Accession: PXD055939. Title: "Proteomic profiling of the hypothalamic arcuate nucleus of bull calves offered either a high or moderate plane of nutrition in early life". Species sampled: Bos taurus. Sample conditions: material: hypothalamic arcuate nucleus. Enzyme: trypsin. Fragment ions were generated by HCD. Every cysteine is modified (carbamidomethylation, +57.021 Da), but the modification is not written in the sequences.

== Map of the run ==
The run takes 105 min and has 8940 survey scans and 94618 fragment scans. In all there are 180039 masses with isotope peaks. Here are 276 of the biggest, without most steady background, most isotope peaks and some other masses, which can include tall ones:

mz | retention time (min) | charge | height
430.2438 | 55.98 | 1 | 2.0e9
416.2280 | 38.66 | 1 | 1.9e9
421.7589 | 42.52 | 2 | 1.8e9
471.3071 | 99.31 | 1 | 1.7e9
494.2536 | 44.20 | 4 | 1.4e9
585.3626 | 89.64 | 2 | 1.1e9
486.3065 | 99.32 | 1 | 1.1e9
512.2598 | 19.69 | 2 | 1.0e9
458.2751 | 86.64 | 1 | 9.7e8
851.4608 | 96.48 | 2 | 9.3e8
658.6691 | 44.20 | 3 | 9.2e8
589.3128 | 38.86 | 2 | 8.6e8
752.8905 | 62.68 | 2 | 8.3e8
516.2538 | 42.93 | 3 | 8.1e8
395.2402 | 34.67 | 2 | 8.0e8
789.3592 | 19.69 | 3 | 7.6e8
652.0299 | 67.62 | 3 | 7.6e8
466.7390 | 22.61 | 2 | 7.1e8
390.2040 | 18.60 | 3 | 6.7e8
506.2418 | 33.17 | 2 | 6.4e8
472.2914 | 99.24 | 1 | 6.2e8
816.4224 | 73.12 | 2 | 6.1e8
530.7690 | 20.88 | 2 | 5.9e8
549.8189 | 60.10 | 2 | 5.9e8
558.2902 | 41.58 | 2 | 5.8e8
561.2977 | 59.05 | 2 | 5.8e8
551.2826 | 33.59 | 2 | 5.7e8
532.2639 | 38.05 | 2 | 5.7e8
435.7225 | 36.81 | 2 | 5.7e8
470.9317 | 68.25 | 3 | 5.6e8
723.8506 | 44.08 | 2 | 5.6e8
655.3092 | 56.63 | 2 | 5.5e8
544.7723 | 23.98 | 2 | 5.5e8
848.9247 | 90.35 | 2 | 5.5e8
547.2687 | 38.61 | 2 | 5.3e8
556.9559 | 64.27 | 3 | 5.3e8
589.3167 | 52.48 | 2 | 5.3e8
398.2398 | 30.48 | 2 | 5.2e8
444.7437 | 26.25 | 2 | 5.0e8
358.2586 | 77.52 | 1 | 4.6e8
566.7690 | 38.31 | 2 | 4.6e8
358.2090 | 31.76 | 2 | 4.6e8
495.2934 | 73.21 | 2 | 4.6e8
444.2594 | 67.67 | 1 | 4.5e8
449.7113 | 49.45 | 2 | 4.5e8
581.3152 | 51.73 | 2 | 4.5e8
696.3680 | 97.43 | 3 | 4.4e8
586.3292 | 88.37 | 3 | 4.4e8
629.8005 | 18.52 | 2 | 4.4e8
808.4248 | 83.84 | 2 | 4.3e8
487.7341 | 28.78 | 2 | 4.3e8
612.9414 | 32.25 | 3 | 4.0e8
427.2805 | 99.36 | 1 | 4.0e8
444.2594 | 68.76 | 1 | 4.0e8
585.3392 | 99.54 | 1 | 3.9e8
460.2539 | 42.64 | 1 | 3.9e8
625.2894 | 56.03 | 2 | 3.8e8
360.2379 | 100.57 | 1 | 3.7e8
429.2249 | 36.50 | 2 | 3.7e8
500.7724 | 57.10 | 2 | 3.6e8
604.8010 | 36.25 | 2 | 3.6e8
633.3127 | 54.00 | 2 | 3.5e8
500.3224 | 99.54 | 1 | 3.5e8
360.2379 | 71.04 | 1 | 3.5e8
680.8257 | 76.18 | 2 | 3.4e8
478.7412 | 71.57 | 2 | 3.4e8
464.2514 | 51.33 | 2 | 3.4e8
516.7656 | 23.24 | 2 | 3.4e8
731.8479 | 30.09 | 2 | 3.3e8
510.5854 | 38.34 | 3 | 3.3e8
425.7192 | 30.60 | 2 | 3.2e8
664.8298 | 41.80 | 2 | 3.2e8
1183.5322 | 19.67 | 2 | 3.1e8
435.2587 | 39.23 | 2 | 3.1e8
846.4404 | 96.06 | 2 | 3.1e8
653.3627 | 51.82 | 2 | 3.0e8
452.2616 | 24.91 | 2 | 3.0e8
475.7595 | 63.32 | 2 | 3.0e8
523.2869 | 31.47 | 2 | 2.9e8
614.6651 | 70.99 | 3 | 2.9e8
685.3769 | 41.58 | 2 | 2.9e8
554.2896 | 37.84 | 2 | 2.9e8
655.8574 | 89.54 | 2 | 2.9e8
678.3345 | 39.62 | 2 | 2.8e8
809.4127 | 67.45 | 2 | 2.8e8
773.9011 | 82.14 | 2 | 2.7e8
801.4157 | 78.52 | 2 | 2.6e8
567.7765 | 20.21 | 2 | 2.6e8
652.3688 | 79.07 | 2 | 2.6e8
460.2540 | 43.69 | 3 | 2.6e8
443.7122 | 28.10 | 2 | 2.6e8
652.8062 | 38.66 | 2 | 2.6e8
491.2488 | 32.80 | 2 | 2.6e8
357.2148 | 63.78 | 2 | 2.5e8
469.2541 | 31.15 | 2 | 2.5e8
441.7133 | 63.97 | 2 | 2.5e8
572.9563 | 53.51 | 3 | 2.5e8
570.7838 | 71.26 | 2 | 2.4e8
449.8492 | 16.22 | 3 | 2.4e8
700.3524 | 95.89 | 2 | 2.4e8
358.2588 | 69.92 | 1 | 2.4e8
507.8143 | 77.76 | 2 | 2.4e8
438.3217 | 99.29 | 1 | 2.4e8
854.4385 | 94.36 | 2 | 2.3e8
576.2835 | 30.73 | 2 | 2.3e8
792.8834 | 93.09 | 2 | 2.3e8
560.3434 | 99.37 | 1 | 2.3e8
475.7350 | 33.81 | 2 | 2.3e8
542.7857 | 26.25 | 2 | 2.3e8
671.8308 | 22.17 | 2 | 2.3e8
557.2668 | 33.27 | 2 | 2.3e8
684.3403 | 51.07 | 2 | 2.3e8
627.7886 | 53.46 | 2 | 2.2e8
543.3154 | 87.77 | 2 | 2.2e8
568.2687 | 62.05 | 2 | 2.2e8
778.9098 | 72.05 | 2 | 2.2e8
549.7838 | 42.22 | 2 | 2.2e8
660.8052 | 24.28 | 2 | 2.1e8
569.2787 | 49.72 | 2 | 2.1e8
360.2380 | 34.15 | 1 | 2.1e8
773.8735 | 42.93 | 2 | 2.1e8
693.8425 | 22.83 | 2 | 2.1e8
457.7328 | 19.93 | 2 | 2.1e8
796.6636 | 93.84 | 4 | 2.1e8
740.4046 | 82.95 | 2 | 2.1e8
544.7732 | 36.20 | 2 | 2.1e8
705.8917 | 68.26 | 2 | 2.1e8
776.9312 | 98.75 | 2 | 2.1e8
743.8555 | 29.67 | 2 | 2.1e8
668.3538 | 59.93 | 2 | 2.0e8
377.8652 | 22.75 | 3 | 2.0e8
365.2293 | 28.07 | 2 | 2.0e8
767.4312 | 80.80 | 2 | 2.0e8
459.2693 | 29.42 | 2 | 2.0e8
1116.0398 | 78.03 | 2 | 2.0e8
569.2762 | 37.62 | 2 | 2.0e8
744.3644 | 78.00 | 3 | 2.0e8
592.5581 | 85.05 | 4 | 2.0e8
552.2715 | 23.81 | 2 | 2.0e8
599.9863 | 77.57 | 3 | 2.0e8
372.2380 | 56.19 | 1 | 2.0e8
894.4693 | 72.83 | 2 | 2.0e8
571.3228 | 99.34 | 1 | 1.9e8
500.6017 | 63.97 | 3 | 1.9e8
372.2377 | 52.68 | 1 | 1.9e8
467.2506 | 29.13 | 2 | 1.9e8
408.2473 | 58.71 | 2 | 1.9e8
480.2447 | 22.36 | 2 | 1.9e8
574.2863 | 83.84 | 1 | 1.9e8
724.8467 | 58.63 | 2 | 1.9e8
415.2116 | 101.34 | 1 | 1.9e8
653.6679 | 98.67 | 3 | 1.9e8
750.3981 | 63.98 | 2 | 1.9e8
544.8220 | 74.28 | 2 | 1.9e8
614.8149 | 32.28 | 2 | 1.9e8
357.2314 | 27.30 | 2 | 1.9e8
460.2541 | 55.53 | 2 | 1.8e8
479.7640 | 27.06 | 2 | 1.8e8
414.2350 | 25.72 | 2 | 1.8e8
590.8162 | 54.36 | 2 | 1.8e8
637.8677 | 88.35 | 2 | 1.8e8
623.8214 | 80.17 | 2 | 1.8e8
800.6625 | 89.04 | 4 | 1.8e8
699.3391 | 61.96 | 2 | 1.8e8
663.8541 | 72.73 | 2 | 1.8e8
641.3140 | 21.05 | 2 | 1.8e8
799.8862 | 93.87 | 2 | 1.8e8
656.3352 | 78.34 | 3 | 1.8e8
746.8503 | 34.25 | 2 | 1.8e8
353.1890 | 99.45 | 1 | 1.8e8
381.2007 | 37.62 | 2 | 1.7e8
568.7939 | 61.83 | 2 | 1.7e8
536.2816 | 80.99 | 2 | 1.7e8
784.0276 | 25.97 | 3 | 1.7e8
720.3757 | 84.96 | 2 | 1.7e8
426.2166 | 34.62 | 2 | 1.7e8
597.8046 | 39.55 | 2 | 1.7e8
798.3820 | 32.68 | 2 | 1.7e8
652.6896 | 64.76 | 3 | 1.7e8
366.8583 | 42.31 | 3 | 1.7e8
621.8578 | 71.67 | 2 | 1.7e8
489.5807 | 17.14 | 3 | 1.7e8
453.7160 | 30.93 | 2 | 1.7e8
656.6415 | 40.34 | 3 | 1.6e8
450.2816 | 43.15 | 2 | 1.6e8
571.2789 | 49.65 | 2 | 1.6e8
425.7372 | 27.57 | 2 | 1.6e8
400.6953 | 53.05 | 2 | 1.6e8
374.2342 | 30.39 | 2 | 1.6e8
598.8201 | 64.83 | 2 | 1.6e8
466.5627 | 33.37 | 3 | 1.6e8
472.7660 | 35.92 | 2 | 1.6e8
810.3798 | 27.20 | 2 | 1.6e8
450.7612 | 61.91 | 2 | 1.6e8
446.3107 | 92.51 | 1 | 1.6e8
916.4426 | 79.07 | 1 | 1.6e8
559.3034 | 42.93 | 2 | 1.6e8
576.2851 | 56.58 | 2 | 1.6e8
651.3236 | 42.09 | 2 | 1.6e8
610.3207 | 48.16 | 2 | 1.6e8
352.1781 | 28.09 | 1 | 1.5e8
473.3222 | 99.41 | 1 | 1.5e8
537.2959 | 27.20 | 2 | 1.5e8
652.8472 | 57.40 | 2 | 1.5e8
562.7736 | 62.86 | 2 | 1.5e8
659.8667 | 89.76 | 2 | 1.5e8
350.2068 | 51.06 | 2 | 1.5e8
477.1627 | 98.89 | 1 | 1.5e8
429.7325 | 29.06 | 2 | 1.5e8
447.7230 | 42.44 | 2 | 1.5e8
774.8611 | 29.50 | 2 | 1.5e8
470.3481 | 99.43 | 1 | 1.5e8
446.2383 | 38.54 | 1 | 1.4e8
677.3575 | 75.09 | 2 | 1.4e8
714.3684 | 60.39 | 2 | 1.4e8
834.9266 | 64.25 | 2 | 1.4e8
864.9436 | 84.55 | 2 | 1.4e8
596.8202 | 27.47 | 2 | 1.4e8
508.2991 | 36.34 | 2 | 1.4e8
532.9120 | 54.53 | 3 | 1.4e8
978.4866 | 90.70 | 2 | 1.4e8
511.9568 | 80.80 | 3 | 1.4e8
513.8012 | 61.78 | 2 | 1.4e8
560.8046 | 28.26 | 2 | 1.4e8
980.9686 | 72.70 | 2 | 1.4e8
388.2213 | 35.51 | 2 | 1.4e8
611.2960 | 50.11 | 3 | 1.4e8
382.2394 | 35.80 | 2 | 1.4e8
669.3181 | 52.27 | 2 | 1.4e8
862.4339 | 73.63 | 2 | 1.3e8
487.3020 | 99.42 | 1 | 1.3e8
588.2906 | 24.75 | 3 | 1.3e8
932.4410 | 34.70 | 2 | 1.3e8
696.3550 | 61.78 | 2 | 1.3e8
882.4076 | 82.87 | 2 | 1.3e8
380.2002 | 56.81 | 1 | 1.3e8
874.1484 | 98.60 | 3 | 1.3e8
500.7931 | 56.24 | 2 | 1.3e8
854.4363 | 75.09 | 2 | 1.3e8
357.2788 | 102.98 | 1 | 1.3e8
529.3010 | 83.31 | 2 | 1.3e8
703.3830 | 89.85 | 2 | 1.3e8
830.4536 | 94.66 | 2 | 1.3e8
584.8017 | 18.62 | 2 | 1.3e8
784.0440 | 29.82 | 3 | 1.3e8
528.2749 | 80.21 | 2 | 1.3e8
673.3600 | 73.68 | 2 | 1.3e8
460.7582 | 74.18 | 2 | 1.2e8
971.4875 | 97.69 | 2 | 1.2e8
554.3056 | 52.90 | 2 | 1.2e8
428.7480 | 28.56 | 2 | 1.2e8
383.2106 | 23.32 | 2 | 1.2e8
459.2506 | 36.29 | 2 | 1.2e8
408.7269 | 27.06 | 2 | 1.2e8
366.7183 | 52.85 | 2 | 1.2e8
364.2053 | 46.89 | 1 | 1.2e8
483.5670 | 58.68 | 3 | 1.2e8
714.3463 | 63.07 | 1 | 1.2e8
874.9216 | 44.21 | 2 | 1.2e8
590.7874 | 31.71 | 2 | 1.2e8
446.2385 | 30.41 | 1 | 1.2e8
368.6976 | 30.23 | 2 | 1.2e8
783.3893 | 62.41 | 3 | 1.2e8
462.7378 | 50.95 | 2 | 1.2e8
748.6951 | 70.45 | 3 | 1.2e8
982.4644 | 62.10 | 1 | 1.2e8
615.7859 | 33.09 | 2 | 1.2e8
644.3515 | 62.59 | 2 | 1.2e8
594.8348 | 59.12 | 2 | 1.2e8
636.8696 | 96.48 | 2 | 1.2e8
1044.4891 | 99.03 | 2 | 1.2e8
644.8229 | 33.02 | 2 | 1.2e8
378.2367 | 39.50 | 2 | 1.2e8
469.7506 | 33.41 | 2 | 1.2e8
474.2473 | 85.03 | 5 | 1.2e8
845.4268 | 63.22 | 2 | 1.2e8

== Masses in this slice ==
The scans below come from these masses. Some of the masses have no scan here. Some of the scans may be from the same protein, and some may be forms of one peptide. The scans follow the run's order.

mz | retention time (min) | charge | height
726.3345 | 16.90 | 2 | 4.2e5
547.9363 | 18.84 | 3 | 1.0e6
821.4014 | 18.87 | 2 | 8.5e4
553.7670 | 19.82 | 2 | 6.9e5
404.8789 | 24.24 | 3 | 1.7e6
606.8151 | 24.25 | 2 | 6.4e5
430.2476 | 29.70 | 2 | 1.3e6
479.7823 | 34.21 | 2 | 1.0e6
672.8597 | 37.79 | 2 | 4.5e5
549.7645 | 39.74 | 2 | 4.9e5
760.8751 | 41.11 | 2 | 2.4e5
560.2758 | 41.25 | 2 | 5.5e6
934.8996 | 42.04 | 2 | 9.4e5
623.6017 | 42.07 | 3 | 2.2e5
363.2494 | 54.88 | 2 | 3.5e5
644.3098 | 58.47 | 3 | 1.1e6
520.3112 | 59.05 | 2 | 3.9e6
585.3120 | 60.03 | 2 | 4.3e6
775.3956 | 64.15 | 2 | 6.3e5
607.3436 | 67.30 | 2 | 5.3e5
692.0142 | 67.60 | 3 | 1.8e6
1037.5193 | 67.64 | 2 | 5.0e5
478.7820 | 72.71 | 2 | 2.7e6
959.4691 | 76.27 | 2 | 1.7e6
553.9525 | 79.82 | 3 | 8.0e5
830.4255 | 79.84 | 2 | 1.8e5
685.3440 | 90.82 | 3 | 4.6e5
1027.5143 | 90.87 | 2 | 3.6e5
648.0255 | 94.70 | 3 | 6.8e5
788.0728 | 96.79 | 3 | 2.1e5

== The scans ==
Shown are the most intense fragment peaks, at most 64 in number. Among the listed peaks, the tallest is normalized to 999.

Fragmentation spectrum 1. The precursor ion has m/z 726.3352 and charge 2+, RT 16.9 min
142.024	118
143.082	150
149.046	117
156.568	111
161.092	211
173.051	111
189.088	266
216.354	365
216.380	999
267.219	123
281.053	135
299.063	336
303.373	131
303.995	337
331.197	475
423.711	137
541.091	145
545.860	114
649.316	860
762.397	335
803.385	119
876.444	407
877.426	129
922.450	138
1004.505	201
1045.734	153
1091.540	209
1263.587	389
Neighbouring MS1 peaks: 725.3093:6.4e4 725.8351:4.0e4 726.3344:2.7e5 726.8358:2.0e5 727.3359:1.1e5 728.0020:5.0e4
Matched peaks:
m/z 161.092: a(2)
m/z 189.088: b(2)
m/z 331.197: y(3)
m/z 649.316: y(7)
m/z 762.397: y(8)
m/z 876.444: y(9)
m/z 1004.505: y(10)
m/z 1091.540: y(11)
m/z 1263.587: y(13)
Best match: STGDSQNLGSSSPSK
Reliability: high, 99%

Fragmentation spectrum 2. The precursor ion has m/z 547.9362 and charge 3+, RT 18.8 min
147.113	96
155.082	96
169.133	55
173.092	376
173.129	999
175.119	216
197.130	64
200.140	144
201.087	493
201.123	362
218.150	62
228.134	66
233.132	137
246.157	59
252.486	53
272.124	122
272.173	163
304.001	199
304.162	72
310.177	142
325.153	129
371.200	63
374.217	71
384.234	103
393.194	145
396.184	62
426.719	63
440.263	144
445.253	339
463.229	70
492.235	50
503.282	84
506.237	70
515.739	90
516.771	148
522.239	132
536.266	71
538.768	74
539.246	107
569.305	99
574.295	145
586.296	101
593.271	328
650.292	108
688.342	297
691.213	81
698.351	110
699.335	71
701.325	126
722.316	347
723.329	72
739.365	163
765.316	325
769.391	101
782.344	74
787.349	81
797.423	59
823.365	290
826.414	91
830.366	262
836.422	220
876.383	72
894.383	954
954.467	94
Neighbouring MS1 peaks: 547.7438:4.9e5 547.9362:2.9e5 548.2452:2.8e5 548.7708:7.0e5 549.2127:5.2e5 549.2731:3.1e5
Matched peaks:
m/z 175.119: y(1)
m/z 200.140: a(2)
m/z 228.134: b(2)
m/z 246.157: y(2)
m/z 374.217: y(3)
m/z 384.234: b(3)
m/z 445.253: y(4)
m/z 574.295: y(5)
m/z 688.342: y(6)
m/z 826.414: b(7)
m/z 954.467: b(8)
Best match: NLRPEESQNEAQAR
Reliability: high, 99%

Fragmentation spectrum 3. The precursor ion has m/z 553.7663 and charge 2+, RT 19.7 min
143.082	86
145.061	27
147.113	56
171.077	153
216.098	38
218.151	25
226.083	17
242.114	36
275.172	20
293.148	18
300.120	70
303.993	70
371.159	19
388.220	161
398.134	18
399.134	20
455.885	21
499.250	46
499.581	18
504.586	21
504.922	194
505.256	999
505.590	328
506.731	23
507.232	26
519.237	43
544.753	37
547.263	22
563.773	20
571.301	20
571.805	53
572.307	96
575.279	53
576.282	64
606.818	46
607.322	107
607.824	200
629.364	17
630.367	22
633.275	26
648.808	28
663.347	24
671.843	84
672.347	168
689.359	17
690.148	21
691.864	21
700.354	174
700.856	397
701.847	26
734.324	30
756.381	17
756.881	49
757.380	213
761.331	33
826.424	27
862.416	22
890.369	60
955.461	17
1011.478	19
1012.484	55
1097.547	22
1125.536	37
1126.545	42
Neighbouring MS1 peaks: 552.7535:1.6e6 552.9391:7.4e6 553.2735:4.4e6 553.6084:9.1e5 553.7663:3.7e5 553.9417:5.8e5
Matched peaks:
m/z 519.237: y(4)
m/z 544.753: prec-H2O++
m/z 633.275: y(5)
m/z 734.324: y(6)
Best match: LGTTTNPCSR
Reliability: fairly high, 90%

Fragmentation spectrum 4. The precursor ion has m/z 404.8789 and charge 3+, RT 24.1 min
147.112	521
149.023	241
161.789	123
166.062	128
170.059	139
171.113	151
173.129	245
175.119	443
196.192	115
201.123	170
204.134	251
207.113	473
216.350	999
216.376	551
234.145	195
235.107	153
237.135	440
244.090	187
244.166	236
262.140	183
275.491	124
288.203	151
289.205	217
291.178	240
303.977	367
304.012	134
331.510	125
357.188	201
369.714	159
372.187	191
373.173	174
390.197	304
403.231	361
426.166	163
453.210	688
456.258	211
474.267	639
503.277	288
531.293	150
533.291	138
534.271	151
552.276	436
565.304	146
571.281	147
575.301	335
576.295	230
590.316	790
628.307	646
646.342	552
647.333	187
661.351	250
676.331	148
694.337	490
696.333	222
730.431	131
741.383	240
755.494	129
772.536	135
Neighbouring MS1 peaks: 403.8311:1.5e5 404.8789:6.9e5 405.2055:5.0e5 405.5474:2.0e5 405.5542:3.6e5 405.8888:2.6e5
Matched peaks:
m/z 147.112: y(1)
m/z 237.135: b(2)
m/z 262.140: y(2)
m/z 372.187: y(3)-H2O
m/z 373.173: y(3)-NH3
m/z 390.197: y(3)
m/z 453.210: b(4)
m/z 503.277: y(4)
m/z 534.271: b(5)-H2O
m/z 552.276: b(5)
m/z 590.316: y(5)
m/z 661.351: y(6)
Best match: VHSEVASLQDK
Reliability: high, 99%

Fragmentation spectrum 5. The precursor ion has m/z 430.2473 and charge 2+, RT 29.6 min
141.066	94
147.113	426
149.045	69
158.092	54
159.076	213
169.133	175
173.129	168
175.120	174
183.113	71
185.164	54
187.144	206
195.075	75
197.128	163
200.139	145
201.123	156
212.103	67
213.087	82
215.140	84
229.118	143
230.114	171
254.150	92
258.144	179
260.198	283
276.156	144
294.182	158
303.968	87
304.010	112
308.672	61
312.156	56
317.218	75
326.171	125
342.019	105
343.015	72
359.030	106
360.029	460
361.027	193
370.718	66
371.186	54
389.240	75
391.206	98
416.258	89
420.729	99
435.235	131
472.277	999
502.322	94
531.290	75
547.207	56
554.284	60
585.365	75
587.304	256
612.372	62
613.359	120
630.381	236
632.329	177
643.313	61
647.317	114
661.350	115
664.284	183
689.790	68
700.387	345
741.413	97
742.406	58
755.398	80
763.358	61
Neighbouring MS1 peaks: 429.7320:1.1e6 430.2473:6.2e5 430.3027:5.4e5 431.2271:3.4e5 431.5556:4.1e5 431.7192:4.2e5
Matched peaks:
m/z 147.113: y(1)
m/z 212.103: b(2)-H2O
m/z 213.087: b(2)-NH3
m/z 230.114: b(2)
m/z 260.198: y(2)
m/z 370.718: y(6)-H2O++
m/z 389.240: y(3)
m/z 502.322: y(4)
m/z 612.372: y(5)-H2O
m/z 613.359: y(5)-NH3
m/z 630.381: y(5)
m/z 741.413: y(6)-NH3
Best match: TQQLEIK
Reliability: high, 99%

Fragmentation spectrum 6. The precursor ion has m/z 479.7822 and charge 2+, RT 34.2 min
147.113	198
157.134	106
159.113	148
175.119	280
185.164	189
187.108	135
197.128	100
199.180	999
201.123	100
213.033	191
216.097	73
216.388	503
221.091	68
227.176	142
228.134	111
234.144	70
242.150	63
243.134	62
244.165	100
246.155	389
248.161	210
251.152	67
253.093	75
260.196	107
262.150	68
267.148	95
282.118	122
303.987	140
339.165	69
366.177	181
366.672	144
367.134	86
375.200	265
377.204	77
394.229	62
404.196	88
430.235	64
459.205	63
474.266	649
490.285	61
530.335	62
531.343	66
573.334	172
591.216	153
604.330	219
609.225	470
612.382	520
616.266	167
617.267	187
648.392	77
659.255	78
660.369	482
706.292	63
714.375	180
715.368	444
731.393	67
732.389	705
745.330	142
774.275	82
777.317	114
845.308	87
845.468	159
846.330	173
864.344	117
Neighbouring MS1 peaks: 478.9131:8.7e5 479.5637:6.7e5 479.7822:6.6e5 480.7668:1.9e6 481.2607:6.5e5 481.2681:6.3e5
Matched peaks:
m/z 147.113: y(1)
m/z 199.180: a(2)
m/z 227.176: b(2)
m/z 248.161: y(2)
m/z 377.204: y(3)
m/z 490.285: y(4)
m/z 604.330: y(5)
m/z 714.375: y(6)-H2O
m/z 715.368: y(6)-NH3
m/z 732.389: y(6)
m/z 845.468: y(7)
Best match: LIQNLETK
Reliability: high, 99%
Likely interfering peptide: GSHPDDPASVVEAR/3 at m/z 479.56, with y(1) 175.119, y(2) 246.155, b(3) 282.118, y(3) 375.200, y(4) 474.266, y(5) 573.334, b(6) 609.225, y(6) 660.369, b(8) 777.317, b(9) 864.344

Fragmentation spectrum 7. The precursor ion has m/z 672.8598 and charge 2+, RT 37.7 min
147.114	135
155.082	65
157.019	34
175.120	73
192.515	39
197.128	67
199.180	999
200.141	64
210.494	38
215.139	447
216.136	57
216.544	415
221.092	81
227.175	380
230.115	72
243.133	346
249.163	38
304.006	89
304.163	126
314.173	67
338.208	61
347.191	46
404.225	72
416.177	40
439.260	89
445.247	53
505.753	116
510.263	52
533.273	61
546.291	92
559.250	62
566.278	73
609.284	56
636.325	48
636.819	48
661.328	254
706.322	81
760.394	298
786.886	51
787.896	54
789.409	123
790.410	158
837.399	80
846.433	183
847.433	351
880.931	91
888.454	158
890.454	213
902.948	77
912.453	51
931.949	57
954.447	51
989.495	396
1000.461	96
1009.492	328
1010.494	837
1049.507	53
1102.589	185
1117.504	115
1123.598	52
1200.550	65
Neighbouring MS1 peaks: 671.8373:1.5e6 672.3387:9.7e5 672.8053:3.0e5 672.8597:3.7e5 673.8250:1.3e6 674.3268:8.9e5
Matched peaks:
m/z 175.120: y(1)
m/z 215.139: a(2)
m/z 243.133: b(2)
m/z 338.208: b(3)-H2O
m/z 404.225: y(3)
m/z 439.260: b(4)-H2O
m/z 533.273: y(4)
m/z 661.328: y(5)
m/z 760.394: y(6)
m/z 888.454: y(7)
m/z 989.495: y(8)
m/z 1102.589: y(9)
Best match: EIITQVQETQR
Reliability: high, 99%

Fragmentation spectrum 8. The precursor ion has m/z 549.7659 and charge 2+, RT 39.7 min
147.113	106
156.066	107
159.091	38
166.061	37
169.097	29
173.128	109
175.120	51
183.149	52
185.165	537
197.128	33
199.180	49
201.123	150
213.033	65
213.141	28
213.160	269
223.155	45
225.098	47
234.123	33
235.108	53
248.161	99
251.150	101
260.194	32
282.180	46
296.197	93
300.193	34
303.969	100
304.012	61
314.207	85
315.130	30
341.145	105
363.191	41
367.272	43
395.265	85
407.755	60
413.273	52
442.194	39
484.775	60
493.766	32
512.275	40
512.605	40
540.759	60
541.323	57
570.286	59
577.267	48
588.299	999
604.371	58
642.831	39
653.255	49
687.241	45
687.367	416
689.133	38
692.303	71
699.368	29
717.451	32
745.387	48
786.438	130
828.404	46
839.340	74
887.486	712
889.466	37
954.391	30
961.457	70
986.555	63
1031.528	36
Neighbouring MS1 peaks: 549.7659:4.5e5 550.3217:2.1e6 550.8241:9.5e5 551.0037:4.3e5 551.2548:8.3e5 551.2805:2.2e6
Matched peaks:
m/z 147.113: y(1)
m/z 159.091: imm W
m/z 225.098: b(2)
m/z 260.194: y(2)
m/z 540.759: prec-H2O++
m/z 653.255: b(6)
m/z 745.387: y(6)
m/z 839.340: b(7)
m/z 961.457: y(8)
Best match: HSEPSDWIK
Reliability: fairly high, 90%
Likely interfering peptide: IVTVVPQDTK/2 at m/z 550.32, with b(2) 213.160, y(2) 248.161, b(3) 314.207, b(4) 413.273, y(5) 588.299, y(6) 687.367, y(7) 786.438, y(8) 887.486, y(9) 986.555

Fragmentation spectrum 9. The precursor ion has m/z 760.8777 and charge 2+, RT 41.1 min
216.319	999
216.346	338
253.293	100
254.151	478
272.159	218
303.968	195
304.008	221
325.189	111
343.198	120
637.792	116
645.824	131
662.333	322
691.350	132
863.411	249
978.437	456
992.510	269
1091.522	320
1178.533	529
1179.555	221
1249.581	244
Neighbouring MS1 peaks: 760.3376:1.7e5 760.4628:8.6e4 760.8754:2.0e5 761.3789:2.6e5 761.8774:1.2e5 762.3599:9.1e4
Matched peaks:
m/z 254.151: b(3)-H2O
m/z 272.159: b(3)
m/z 325.189: b(4)-H2O
m/z 343.198: b(4)
m/z 662.333: y(6)
m/z 863.411: y(8)
m/z 978.437: y(9)
m/z 1091.522: y(10)
m/z 1178.533: y(11)
m/z 1249.581: y(12)
Best match: ASLASLDSNPSTTEK
Reliability: fairly high, 90%

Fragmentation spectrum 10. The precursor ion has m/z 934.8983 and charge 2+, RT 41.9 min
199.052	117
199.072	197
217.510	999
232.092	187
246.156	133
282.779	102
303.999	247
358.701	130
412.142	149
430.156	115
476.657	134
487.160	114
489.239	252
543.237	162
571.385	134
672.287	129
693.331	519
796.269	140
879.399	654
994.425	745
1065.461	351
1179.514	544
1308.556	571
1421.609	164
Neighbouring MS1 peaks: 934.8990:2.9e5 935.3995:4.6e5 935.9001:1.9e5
Matched peaks:
m/z 232.092: b(3)
m/z 246.156: y(2)
m/z 430.156: b(5)-H2O
m/z 489.239: y(4)
m/z 543.237: b(6)-H2O
m/z 672.287: b(7)-H2O
m/z 693.331: y(6)
m/z 879.399: y(8)
m/z 994.425: y(9)
m/z 1065.461: y(10)
m/z 1179.514: y(11)
m/z 1308.556: y(12)
m/z 1421.609: y(13)
Best match: SGSESLENADGEGFENAR
Reliability: high, 99%

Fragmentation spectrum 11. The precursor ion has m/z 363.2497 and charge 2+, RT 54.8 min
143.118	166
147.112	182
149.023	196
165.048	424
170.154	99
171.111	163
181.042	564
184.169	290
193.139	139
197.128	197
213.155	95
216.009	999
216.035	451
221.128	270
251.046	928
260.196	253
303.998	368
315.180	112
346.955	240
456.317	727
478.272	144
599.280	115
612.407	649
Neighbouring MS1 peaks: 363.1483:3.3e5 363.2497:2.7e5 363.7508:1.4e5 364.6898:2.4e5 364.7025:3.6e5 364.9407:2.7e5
Matched peaks:
m/z 143.118: a(2)
m/z 147.112: y(1)
m/z 171.111: b(2)
m/z 260.196: y(2)
m/z 456.317: y(4)
m/z 612.407: y(6)
Best match: IGVPVIK
Reliability: high, 98%

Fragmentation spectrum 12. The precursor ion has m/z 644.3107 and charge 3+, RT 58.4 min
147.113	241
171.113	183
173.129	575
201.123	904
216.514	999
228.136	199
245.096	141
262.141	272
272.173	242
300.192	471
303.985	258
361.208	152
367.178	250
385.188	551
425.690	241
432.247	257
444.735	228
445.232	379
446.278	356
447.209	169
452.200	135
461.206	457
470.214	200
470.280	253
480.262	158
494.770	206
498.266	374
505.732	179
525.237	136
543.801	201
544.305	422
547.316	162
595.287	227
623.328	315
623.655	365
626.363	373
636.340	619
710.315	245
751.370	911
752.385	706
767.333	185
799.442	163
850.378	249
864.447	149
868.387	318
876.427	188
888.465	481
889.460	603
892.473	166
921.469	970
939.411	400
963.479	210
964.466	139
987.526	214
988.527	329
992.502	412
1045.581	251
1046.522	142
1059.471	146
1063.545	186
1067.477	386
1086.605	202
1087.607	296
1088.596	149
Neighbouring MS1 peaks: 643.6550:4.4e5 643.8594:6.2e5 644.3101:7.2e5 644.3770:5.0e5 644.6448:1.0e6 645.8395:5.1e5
Matched peaks:
m/z 147.113: y(1)
m/z 262.141: y(2)
m/z 361.208: y(3)
m/z 367.178: y(7)-H2O++
m/z 425.690: b(8)-H2O++
m/z 432.247: y(4)
m/z 461.206: b(9)-H2O++
m/z 470.214: b(9)++
m/z 505.732: b(10)++
m/z 525.237: b(11)-H2O++
m/z 595.287: b(5)
m/z 636.340: y(6)
m/z 710.315: b(6)
m/z 751.370: y(7)
m/z 767.333: b(7)
m/z 850.378: b(8)-H2O
m/z 864.447: y(8)
m/z 868.387: b(8)
m/z 921.469: y(9)
m/z 939.411: b(9)
m/z 992.502: y(10)
m/z 1046.522: y(11)-NH3
m/z 1063.545: y(11)
m/z 1067.477: b(11)
Best match: DRPPEDGTAAGLDGFAVDK
Reliability: high, 99%

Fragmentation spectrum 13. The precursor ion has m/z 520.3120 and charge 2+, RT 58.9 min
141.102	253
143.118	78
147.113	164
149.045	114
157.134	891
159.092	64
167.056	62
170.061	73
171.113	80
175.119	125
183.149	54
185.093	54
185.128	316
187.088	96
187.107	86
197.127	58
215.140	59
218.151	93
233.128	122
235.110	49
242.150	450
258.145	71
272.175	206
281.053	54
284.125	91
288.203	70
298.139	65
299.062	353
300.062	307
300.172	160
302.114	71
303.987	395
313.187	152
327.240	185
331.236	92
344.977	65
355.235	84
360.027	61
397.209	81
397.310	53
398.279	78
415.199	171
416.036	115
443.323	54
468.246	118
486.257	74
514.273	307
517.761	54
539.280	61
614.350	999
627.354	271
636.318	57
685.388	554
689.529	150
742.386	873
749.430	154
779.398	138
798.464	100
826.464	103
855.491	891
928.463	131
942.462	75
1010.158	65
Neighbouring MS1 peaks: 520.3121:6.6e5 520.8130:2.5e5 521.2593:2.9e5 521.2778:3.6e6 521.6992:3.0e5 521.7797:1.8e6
Matched peaks:
m/z 143.118: internal LG-CO
m/z 147.113: y(1)
m/z 157.134: a(2)
m/z 171.113: internal LG
m/z 185.128: b(2)
m/z 218.151: y(2)
m/z 242.150: b(3)
m/z 284.125: internal PGE
m/z 327.240: a(4)
m/z 331.236: y(3)
m/z 355.235: b(4)
m/z 397.209: internal PGEL
m/z 468.246: internal PGELA
m/z 614.350: y(6)
m/z 685.388: y(7)
m/z 798.464: y(8)
m/z 855.491: y(9)
Best match: ALGLAPGELAK
Reliability: high, 99%
Likely interfering peptide: IWDIGGQPR/2 at m/z 521.28, with y(1) 175.119, b(2) 300.172, b(3) 415.199, y(5) 514.273, y(6) 627.354, y(7) 742.386, y(8) 928.463

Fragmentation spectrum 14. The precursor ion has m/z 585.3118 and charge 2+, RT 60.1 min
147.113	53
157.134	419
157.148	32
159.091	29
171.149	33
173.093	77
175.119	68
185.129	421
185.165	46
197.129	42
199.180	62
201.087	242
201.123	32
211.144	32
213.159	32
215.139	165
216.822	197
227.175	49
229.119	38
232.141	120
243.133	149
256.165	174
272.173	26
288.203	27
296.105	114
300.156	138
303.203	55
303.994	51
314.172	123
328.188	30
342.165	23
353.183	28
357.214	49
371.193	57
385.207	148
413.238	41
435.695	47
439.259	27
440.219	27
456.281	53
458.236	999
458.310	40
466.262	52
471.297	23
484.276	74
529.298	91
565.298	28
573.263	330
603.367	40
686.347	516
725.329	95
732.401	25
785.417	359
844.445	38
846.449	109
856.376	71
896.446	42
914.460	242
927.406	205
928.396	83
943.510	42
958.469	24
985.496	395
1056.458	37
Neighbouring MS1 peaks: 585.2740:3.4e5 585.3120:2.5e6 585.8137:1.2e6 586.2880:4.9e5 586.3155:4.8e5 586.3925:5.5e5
Matched peaks:
m/z 157.134: a(2)
m/z 173.093: internal AE-CO
m/z 175.119: y(1)
m/z 185.129: b(2)
m/z 185.165: internal VL-CO
m/z 201.087: internal AE
m/z 201.123: internal EV-CO
m/z 213.159: internal VL
m/z 229.119: internal EV
m/z 232.141: y(2)
m/z 256.165: b(3)
m/z 300.156: internal AEV
m/z 314.172: internal LAE
m/z 328.188: internal VLD
m/z 357.214: a(4)
m/z 385.207: b(4)
m/z 413.238: internal LAEV
m/z 456.281: a(5)
m/z 458.236: y(4)
m/z 466.262: b(5)-H2O
m/z 484.276: b(5)
m/z 573.263: y(5)
m/z 686.347: y(6)
m/z 785.417: y(7)
m/z 896.446: y(8)-H2O
m/z 914.460: y(8)
m/z 985.496: y(9)
Best match: ALAEVLDPEGR
Reliability: high, 99%

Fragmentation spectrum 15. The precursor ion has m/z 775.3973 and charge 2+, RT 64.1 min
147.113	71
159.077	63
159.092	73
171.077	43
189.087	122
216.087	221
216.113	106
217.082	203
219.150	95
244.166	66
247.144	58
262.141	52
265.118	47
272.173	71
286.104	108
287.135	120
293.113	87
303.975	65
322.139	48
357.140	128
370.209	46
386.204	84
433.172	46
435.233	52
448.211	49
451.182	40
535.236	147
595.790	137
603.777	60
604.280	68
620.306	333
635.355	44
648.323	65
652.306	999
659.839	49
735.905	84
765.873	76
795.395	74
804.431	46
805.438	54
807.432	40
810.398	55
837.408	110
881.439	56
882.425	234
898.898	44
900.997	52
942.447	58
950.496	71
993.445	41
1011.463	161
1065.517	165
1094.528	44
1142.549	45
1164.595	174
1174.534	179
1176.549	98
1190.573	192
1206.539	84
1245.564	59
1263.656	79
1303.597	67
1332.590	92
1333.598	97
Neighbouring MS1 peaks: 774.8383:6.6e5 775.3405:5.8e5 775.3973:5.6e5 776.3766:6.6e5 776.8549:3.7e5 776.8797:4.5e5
Matched peaks:
m/z 159.077: b(2)
m/z 272.173: y(2)
m/z 287.135: b(3)
m/z 386.204: b(4)
m/z 435.233: y(3)
m/z 635.355: y(5)
m/z 837.408: y(7)
m/z 950.496: y(8)
m/z 1065.517: y(9)
m/z 1164.595: y(10)
m/z 1263.656: y(11)
Best match: TGQVVDLSDTVYPR
Reliability: high, 99%
Likely interfering peptide: SAYEAGIQALKPPDAPGPDEAPK/3 at m/z 774.73, with y(1) 147.113, y(2) 244.166, b(3) 322.139, b(4) 451.182, y(8) 810.398, y(9) 881.439, y(12) 1190.573

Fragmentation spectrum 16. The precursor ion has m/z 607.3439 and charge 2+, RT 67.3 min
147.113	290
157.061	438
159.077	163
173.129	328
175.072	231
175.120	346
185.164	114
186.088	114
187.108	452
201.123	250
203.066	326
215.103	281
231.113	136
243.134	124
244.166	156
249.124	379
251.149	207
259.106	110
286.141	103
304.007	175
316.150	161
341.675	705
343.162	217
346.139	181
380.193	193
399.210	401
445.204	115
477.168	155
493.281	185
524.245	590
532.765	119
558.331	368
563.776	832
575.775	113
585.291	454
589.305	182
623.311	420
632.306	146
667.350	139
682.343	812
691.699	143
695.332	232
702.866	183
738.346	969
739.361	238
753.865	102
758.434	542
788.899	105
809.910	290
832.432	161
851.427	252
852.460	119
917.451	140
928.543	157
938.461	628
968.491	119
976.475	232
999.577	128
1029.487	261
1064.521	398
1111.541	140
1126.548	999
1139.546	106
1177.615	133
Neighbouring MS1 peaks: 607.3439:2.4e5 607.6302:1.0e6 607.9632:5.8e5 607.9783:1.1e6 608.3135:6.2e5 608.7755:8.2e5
Matched peaks:
m/z 147.113: y(1)
m/z 187.108: a(2)
m/z 215.103: b(2)
m/z 286.141: b(3)
m/z 343.162: b(4)
m/z 558.331: y(5)
m/z 758.434: y(7)
m/z 928.543: y(9)
m/z 968.491: b(10)
m/z 999.577: y(10)
Best match: DVAGISLPTNVK
Reliability: fairly high, 90%
Likely interfering peptide: EFSIDVGYER/2 at m/z 607.79, with y(1) 175.120, y(4) 524.245, y(5) 623.311, y(6) 738.346, y(7) 851.427, y(8) 938.461

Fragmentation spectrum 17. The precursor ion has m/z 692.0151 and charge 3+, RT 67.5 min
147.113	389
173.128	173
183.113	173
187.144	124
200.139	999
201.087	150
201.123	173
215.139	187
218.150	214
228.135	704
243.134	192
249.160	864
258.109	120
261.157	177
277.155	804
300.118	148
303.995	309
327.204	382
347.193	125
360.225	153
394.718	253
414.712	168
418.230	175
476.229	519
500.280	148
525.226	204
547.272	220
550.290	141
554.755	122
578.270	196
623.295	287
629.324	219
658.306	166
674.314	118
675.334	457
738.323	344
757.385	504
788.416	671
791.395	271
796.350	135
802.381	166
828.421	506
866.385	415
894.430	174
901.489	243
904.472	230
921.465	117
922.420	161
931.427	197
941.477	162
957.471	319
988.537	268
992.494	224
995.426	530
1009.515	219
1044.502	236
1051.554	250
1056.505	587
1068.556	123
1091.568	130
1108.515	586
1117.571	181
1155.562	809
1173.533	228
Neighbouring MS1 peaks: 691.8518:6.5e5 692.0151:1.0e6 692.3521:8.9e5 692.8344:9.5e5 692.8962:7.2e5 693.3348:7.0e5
Matched peaks:
m/z 147.113: y(1)
m/z 200.139: y(2)-H2O
m/z 201.123: y(2)-NH3
m/z 218.150: y(2)
m/z 347.193: y(3)
m/z 394.718: y(7)++
m/z 414.712: b(7)++
m/z 418.230: y(4)
m/z 500.280: b(4)
m/z 547.272: y(5)
m/z 550.290: y(10)-H2O++
m/z 578.270: b(10)-H2O++
m/z 629.324: b(5)
m/z 658.306: y(6)-NH3
m/z 675.334: y(6)
m/z 757.385: b(6)
m/z 788.416: y(7)
m/z 828.421: b(7)
m/z 901.489: y(8)
m/z 957.471: b(8)
m/z 988.537: y(9)
m/z 1117.571: y(10)
m/z 1173.533: b(10)
Best match: RITEEQAEESLLQEAEAK
Reliability: high, 99%
Likely interfering peptide: YLLEQDFPGM[Oxidation]R/2 at m/z 692.83, with b(2) 277.155, y(4) 476.229, y(5) 623.295, y(6) 738.323, y(7) 866.385, y(8) 995.426, y(9) 1108.515

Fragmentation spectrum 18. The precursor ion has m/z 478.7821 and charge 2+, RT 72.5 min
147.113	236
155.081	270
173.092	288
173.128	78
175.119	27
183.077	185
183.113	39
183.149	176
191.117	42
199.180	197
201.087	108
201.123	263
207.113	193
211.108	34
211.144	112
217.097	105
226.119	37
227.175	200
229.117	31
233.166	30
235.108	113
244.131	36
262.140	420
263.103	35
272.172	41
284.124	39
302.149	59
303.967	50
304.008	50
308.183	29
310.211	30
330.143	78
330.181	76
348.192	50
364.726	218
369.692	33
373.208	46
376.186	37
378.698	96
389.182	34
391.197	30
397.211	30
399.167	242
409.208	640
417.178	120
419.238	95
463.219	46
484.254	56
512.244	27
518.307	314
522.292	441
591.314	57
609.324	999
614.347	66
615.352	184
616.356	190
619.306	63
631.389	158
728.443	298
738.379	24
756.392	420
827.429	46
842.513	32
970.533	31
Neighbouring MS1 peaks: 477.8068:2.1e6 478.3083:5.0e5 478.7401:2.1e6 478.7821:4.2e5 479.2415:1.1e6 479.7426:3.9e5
Matched peaks:
m/z 175.119: y(1)
m/z 201.123: a(2)
m/z 211.108: b(2)-H2O
m/z 229.117: b(2)
m/z 272.172: y(2)
m/z 364.726: y(6)++
m/z 419.238: y(3)
m/z 518.307: y(4)
m/z 631.389: y(5)
m/z 728.443: y(6)
Best match: EVPLVFPR
Reliability: high, 99%
Likely interfering peptide: EAFSLFDK/2 at m/z 478.74, with y(1) 147.113, b(2) 201.087, y(2) 262.140, y(3) 409.208, y(4) 522.292, y(5) 609.324, y(6) 756.392, y(7) 827.429

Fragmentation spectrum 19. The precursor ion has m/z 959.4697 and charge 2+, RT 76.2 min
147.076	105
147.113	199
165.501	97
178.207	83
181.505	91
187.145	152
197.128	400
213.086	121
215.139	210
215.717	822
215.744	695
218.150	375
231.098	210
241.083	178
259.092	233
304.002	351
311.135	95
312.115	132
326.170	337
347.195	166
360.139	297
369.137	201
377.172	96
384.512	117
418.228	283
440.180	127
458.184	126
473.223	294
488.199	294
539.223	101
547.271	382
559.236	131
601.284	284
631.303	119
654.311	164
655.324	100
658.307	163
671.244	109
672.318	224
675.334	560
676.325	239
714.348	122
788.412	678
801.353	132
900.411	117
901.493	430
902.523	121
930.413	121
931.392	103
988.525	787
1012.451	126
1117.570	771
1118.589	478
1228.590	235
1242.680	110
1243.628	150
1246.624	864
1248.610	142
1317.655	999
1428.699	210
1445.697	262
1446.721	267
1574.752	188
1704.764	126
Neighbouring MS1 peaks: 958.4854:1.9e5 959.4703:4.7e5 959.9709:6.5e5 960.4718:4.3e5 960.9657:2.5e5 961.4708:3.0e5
Compared with scan 17, this peptide measures about 156.10 Da lighter. Shared peaks include scan 17's y(3), y(4), y(5), y(6), y(7), y(8), y(9) and y(10). Shifted by that mass: scan 17's b(5) to 473.223 (b(4) here), b(6) to 601.284 (b(5) here), b(7) to 672.318 (b(6) here).
Matched peaks:
m/z 147.113: y(1)
m/z 187.145: a(2)
m/z 197.128: b(2)-H2O
m/z 213.086: internal TE-H2O
m/z 215.139: b(2)
m/z 218.150: y(2)
m/z 231.098: internal TE
m/z 241.083: internal EE-H2O
m/z 259.092: internal EE
m/z 326.170: b(3)-H2O
m/z 347.195: y(3)
m/z 360.139: internal TEE
m/z 418.228: y(4)
m/z 473.223: b(4)
m/z 488.199: internal TEEQ
m/z 547.271: y(5)
m/z 601.284: b(5)
m/z 654.311: b(6)-H2O
m/z 658.307: y(6)-NH3
m/z 672.318: b(6)
m/z 675.334: y(6)
m/z 714.348: y(13)-H2O++
m/z 788.412: y(7)
m/z 801.353: b(7)
m/z 901.493: y(8)
m/z 930.413: b(8)
m/z 988.525: y(9)
m/z 1117.570: y(10)
m/z 1228.590: y(11)-H2O
m/z 1246.624: y(11)
m/z 1317.655: y(12)
m/z 1428.699: y(13)-NH3
m/z 1445.697: y(13)
m/z 1574.752: y(14)
Best match: ITEEQAEESLLQEAEAK
Reliability: high, 99%

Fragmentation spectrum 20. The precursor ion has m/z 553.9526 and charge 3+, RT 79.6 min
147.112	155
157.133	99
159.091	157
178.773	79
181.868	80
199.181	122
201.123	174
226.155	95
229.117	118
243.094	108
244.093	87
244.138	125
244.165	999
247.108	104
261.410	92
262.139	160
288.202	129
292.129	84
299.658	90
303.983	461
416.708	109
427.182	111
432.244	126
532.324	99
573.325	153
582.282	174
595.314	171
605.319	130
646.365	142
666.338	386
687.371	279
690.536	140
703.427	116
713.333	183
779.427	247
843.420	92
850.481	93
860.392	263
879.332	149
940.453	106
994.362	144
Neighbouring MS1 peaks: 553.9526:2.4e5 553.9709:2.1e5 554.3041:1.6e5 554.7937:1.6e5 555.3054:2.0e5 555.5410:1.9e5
Matched peaks:
m/z 147.112: y(1)
m/z 226.155: y(2)-H2O
m/z 244.165: y(2)
m/z 573.325: y(5)
m/z 582.282: b(5)
m/z 687.371: y(6)
m/z 713.333: b(6)
m/z 860.392: b(7)
Best match: TTIHEMFLNTLDPK
Reliability: high, 99%

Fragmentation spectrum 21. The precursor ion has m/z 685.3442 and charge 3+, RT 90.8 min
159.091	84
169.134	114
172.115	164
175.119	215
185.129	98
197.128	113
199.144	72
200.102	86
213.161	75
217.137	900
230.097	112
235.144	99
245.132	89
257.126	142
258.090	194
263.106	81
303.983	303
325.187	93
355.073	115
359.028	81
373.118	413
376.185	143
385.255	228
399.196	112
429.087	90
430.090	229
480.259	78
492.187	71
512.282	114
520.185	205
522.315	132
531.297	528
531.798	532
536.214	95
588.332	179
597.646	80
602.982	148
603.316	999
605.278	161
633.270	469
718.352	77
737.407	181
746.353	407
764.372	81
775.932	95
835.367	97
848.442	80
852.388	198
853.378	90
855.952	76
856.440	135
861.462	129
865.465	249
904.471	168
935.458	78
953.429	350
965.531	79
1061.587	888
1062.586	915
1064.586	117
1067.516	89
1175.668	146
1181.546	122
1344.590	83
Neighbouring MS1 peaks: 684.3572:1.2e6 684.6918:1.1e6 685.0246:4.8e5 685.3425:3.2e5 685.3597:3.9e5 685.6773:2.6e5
Matched peaks:
m/z 175.119: y(1)
m/z 257.126: b(3)
m/z 399.196: b(5)
m/z 480.259: y(4)
m/z 512.282: b(6)
m/z 835.367: y(7)-NH3
m/z 852.388: y(7)
m/z 856.440: b(9)-NH3
m/z 953.429: y(8)
m/z 1181.546: y(10)
m/z 1344.590: y(11)
Best match: GAQAAIVVYDITNEESFAR
Reliability: fairly high, 90%
Likely interfering peptide: MIPCDFLIPVQSQHPIR/3 at m/z 684.36, with b(2) 245.132, y(3) 385.255, y(4) 522.315, y(6) 737.407, y(7) 865.465, y(9) 1061.587

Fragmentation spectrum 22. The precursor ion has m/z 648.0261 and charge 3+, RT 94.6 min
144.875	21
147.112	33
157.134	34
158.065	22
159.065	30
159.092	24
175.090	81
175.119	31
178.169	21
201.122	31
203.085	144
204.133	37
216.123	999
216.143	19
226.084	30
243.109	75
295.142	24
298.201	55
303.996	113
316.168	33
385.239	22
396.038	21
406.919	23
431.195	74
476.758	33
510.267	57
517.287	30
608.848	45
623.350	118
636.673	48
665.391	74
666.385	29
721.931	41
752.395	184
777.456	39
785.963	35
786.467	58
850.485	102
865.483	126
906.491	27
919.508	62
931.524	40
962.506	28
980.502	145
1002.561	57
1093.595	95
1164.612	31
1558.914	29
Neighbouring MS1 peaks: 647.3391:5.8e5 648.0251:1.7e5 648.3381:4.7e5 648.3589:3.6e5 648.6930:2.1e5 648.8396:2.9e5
Matched peaks:
m/z 147.112: y(1)
m/z 204.133: y(2)
m/z 226.084: b(2)-NH3
m/z 243.109: b(2)
m/z 608.848: y(11)++
m/z 665.391: y(12)++
m/z 721.931: y(13)++
m/z 777.456: y(14)-NH3++
m/z 785.963: y(14)++
m/z 786.467: y(14)++ M+1
m/z 850.485: y(15)++
m/z 931.524: y(8)
m/z 1002.561: y(9)
Best match: NQEQLLTLASILREEGK
Reliability: high, 99%

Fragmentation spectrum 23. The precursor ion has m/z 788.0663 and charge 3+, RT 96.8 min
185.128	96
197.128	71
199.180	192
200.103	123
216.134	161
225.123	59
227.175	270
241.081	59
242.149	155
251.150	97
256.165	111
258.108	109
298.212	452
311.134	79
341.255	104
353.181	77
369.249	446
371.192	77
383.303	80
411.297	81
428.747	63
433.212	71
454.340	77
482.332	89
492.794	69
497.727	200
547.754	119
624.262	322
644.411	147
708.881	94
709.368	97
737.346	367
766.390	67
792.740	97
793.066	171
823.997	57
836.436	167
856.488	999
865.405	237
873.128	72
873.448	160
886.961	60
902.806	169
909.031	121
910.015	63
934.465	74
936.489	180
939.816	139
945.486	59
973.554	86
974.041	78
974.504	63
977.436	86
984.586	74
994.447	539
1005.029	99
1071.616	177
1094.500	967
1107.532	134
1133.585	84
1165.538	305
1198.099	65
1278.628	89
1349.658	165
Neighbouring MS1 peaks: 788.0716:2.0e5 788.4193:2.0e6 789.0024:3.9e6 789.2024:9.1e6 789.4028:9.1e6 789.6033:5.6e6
Matched peaks: -
Best match: no confident match

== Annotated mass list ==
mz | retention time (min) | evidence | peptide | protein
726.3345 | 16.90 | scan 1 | STGDSQNLGSSSPSK | GAS7
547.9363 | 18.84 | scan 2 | NLRPEESQNEAQAR | IRGQ
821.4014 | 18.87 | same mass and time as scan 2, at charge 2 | NLRPEESQNEAQAR | IRGQ
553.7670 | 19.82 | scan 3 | LGTTTNPCSR | AGRP
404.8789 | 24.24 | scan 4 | VHSEVASLQDK | ACOT9
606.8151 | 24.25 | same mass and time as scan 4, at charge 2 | VHSEVASLQDK | ACOT9
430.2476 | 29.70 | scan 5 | TQQLEIK | GAS7
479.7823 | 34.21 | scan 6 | LIQNLETK | L1 transposable element RRM domain-containing protein (A0ABI0P2I1)
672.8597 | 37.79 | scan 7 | EIITQVQETQR | L1 transposable element RRM domain-containing protein (A0ABI0P2I1)
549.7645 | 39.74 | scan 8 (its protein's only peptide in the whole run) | HSEPSDWIK | MAGI3 (rests on one peptide)
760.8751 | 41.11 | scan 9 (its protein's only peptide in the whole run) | ASLASLDSNPSTTEK | DOCK10 (rests on one peptide)
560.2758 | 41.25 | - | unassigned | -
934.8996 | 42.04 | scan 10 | SGSESLENADGEGFENAR | IRGQ
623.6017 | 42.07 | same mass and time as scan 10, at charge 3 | SGSESLENADGEGFENAR | IRGQ
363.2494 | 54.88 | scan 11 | IGVPVIK | PRMT9
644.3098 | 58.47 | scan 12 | DRPPEDGTAAGLDGFAVDK | CMTM5
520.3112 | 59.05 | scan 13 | ALGLAPGELAK | IRGQ
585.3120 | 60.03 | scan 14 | ALAEVLDPEGR | AGRP
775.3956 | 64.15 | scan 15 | TGQVVDLSDTVYPR | XIAP
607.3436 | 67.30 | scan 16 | DVAGISLPTNVK | PRMT9
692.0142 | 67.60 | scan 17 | RITEEQAEESLLQEAEAK | AGRP
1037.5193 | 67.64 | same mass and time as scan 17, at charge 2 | RITEEQAEESLLQEAEAK | AGRP
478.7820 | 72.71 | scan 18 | EVPLVFPR | ACOT9
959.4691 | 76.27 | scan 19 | ITEEQAEESLLQEAEAK | AGRP
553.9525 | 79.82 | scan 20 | TTIHEMFLNTLDPK | ACOT9
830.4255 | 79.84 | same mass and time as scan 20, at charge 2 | TTIHEMFLNTLDPK | ACOT9
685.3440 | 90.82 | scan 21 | GAQAAIVVYDITNEESFAR | RAB5A
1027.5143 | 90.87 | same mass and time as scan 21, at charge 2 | GAQAAIVVYDITNEESFAR | RAB5A
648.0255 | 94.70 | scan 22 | NQEQLLTLASILREEGK | HEBP2
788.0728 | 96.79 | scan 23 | unassigned | -

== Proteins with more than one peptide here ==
- Scans 1 and 5: 2 peptides of Growth arrest-specific protein 7 (GAS7, A0A3Q1M5P1). These scans cover residues 152-166 and 354-360 of its 476 residues.
- Scans 2, 10 and 13: 3 peptides of Immunity related GTPase Q (IRGQ, A0A3Q1MAH9). These scans cover residues 119-132, 351-368 and 536-546 of its 626 residues.
- Scans 3, 14, 17 and 19: 4 peptides of Agouti-related protein (AGRP, P56413). These scans cover residues 53-81 and 124-133 of its 134 residues.
- Scans 4, 18 and 20: 3 peptides of Acyl-coenzyme A thioesterase 9, mitochondrial (ACOT9, Q3SWX2). These scans cover residues 257-270, 371-381 and 398-405 of its 437 residues.
- Scans 6 and 7: 2 peptides of L1 transposable element RRM domain-containing protein (A0ABI0P2I1). These scans cover residues 41-48 and 180-190 of its 309 residues.
- Scans 11 and 16: 2 peptides of Protein arginine N-methyltransferase 9 (PRMT9, A5PJT3). These scans cover residues 323-334 and 395-401 of its 846 residues.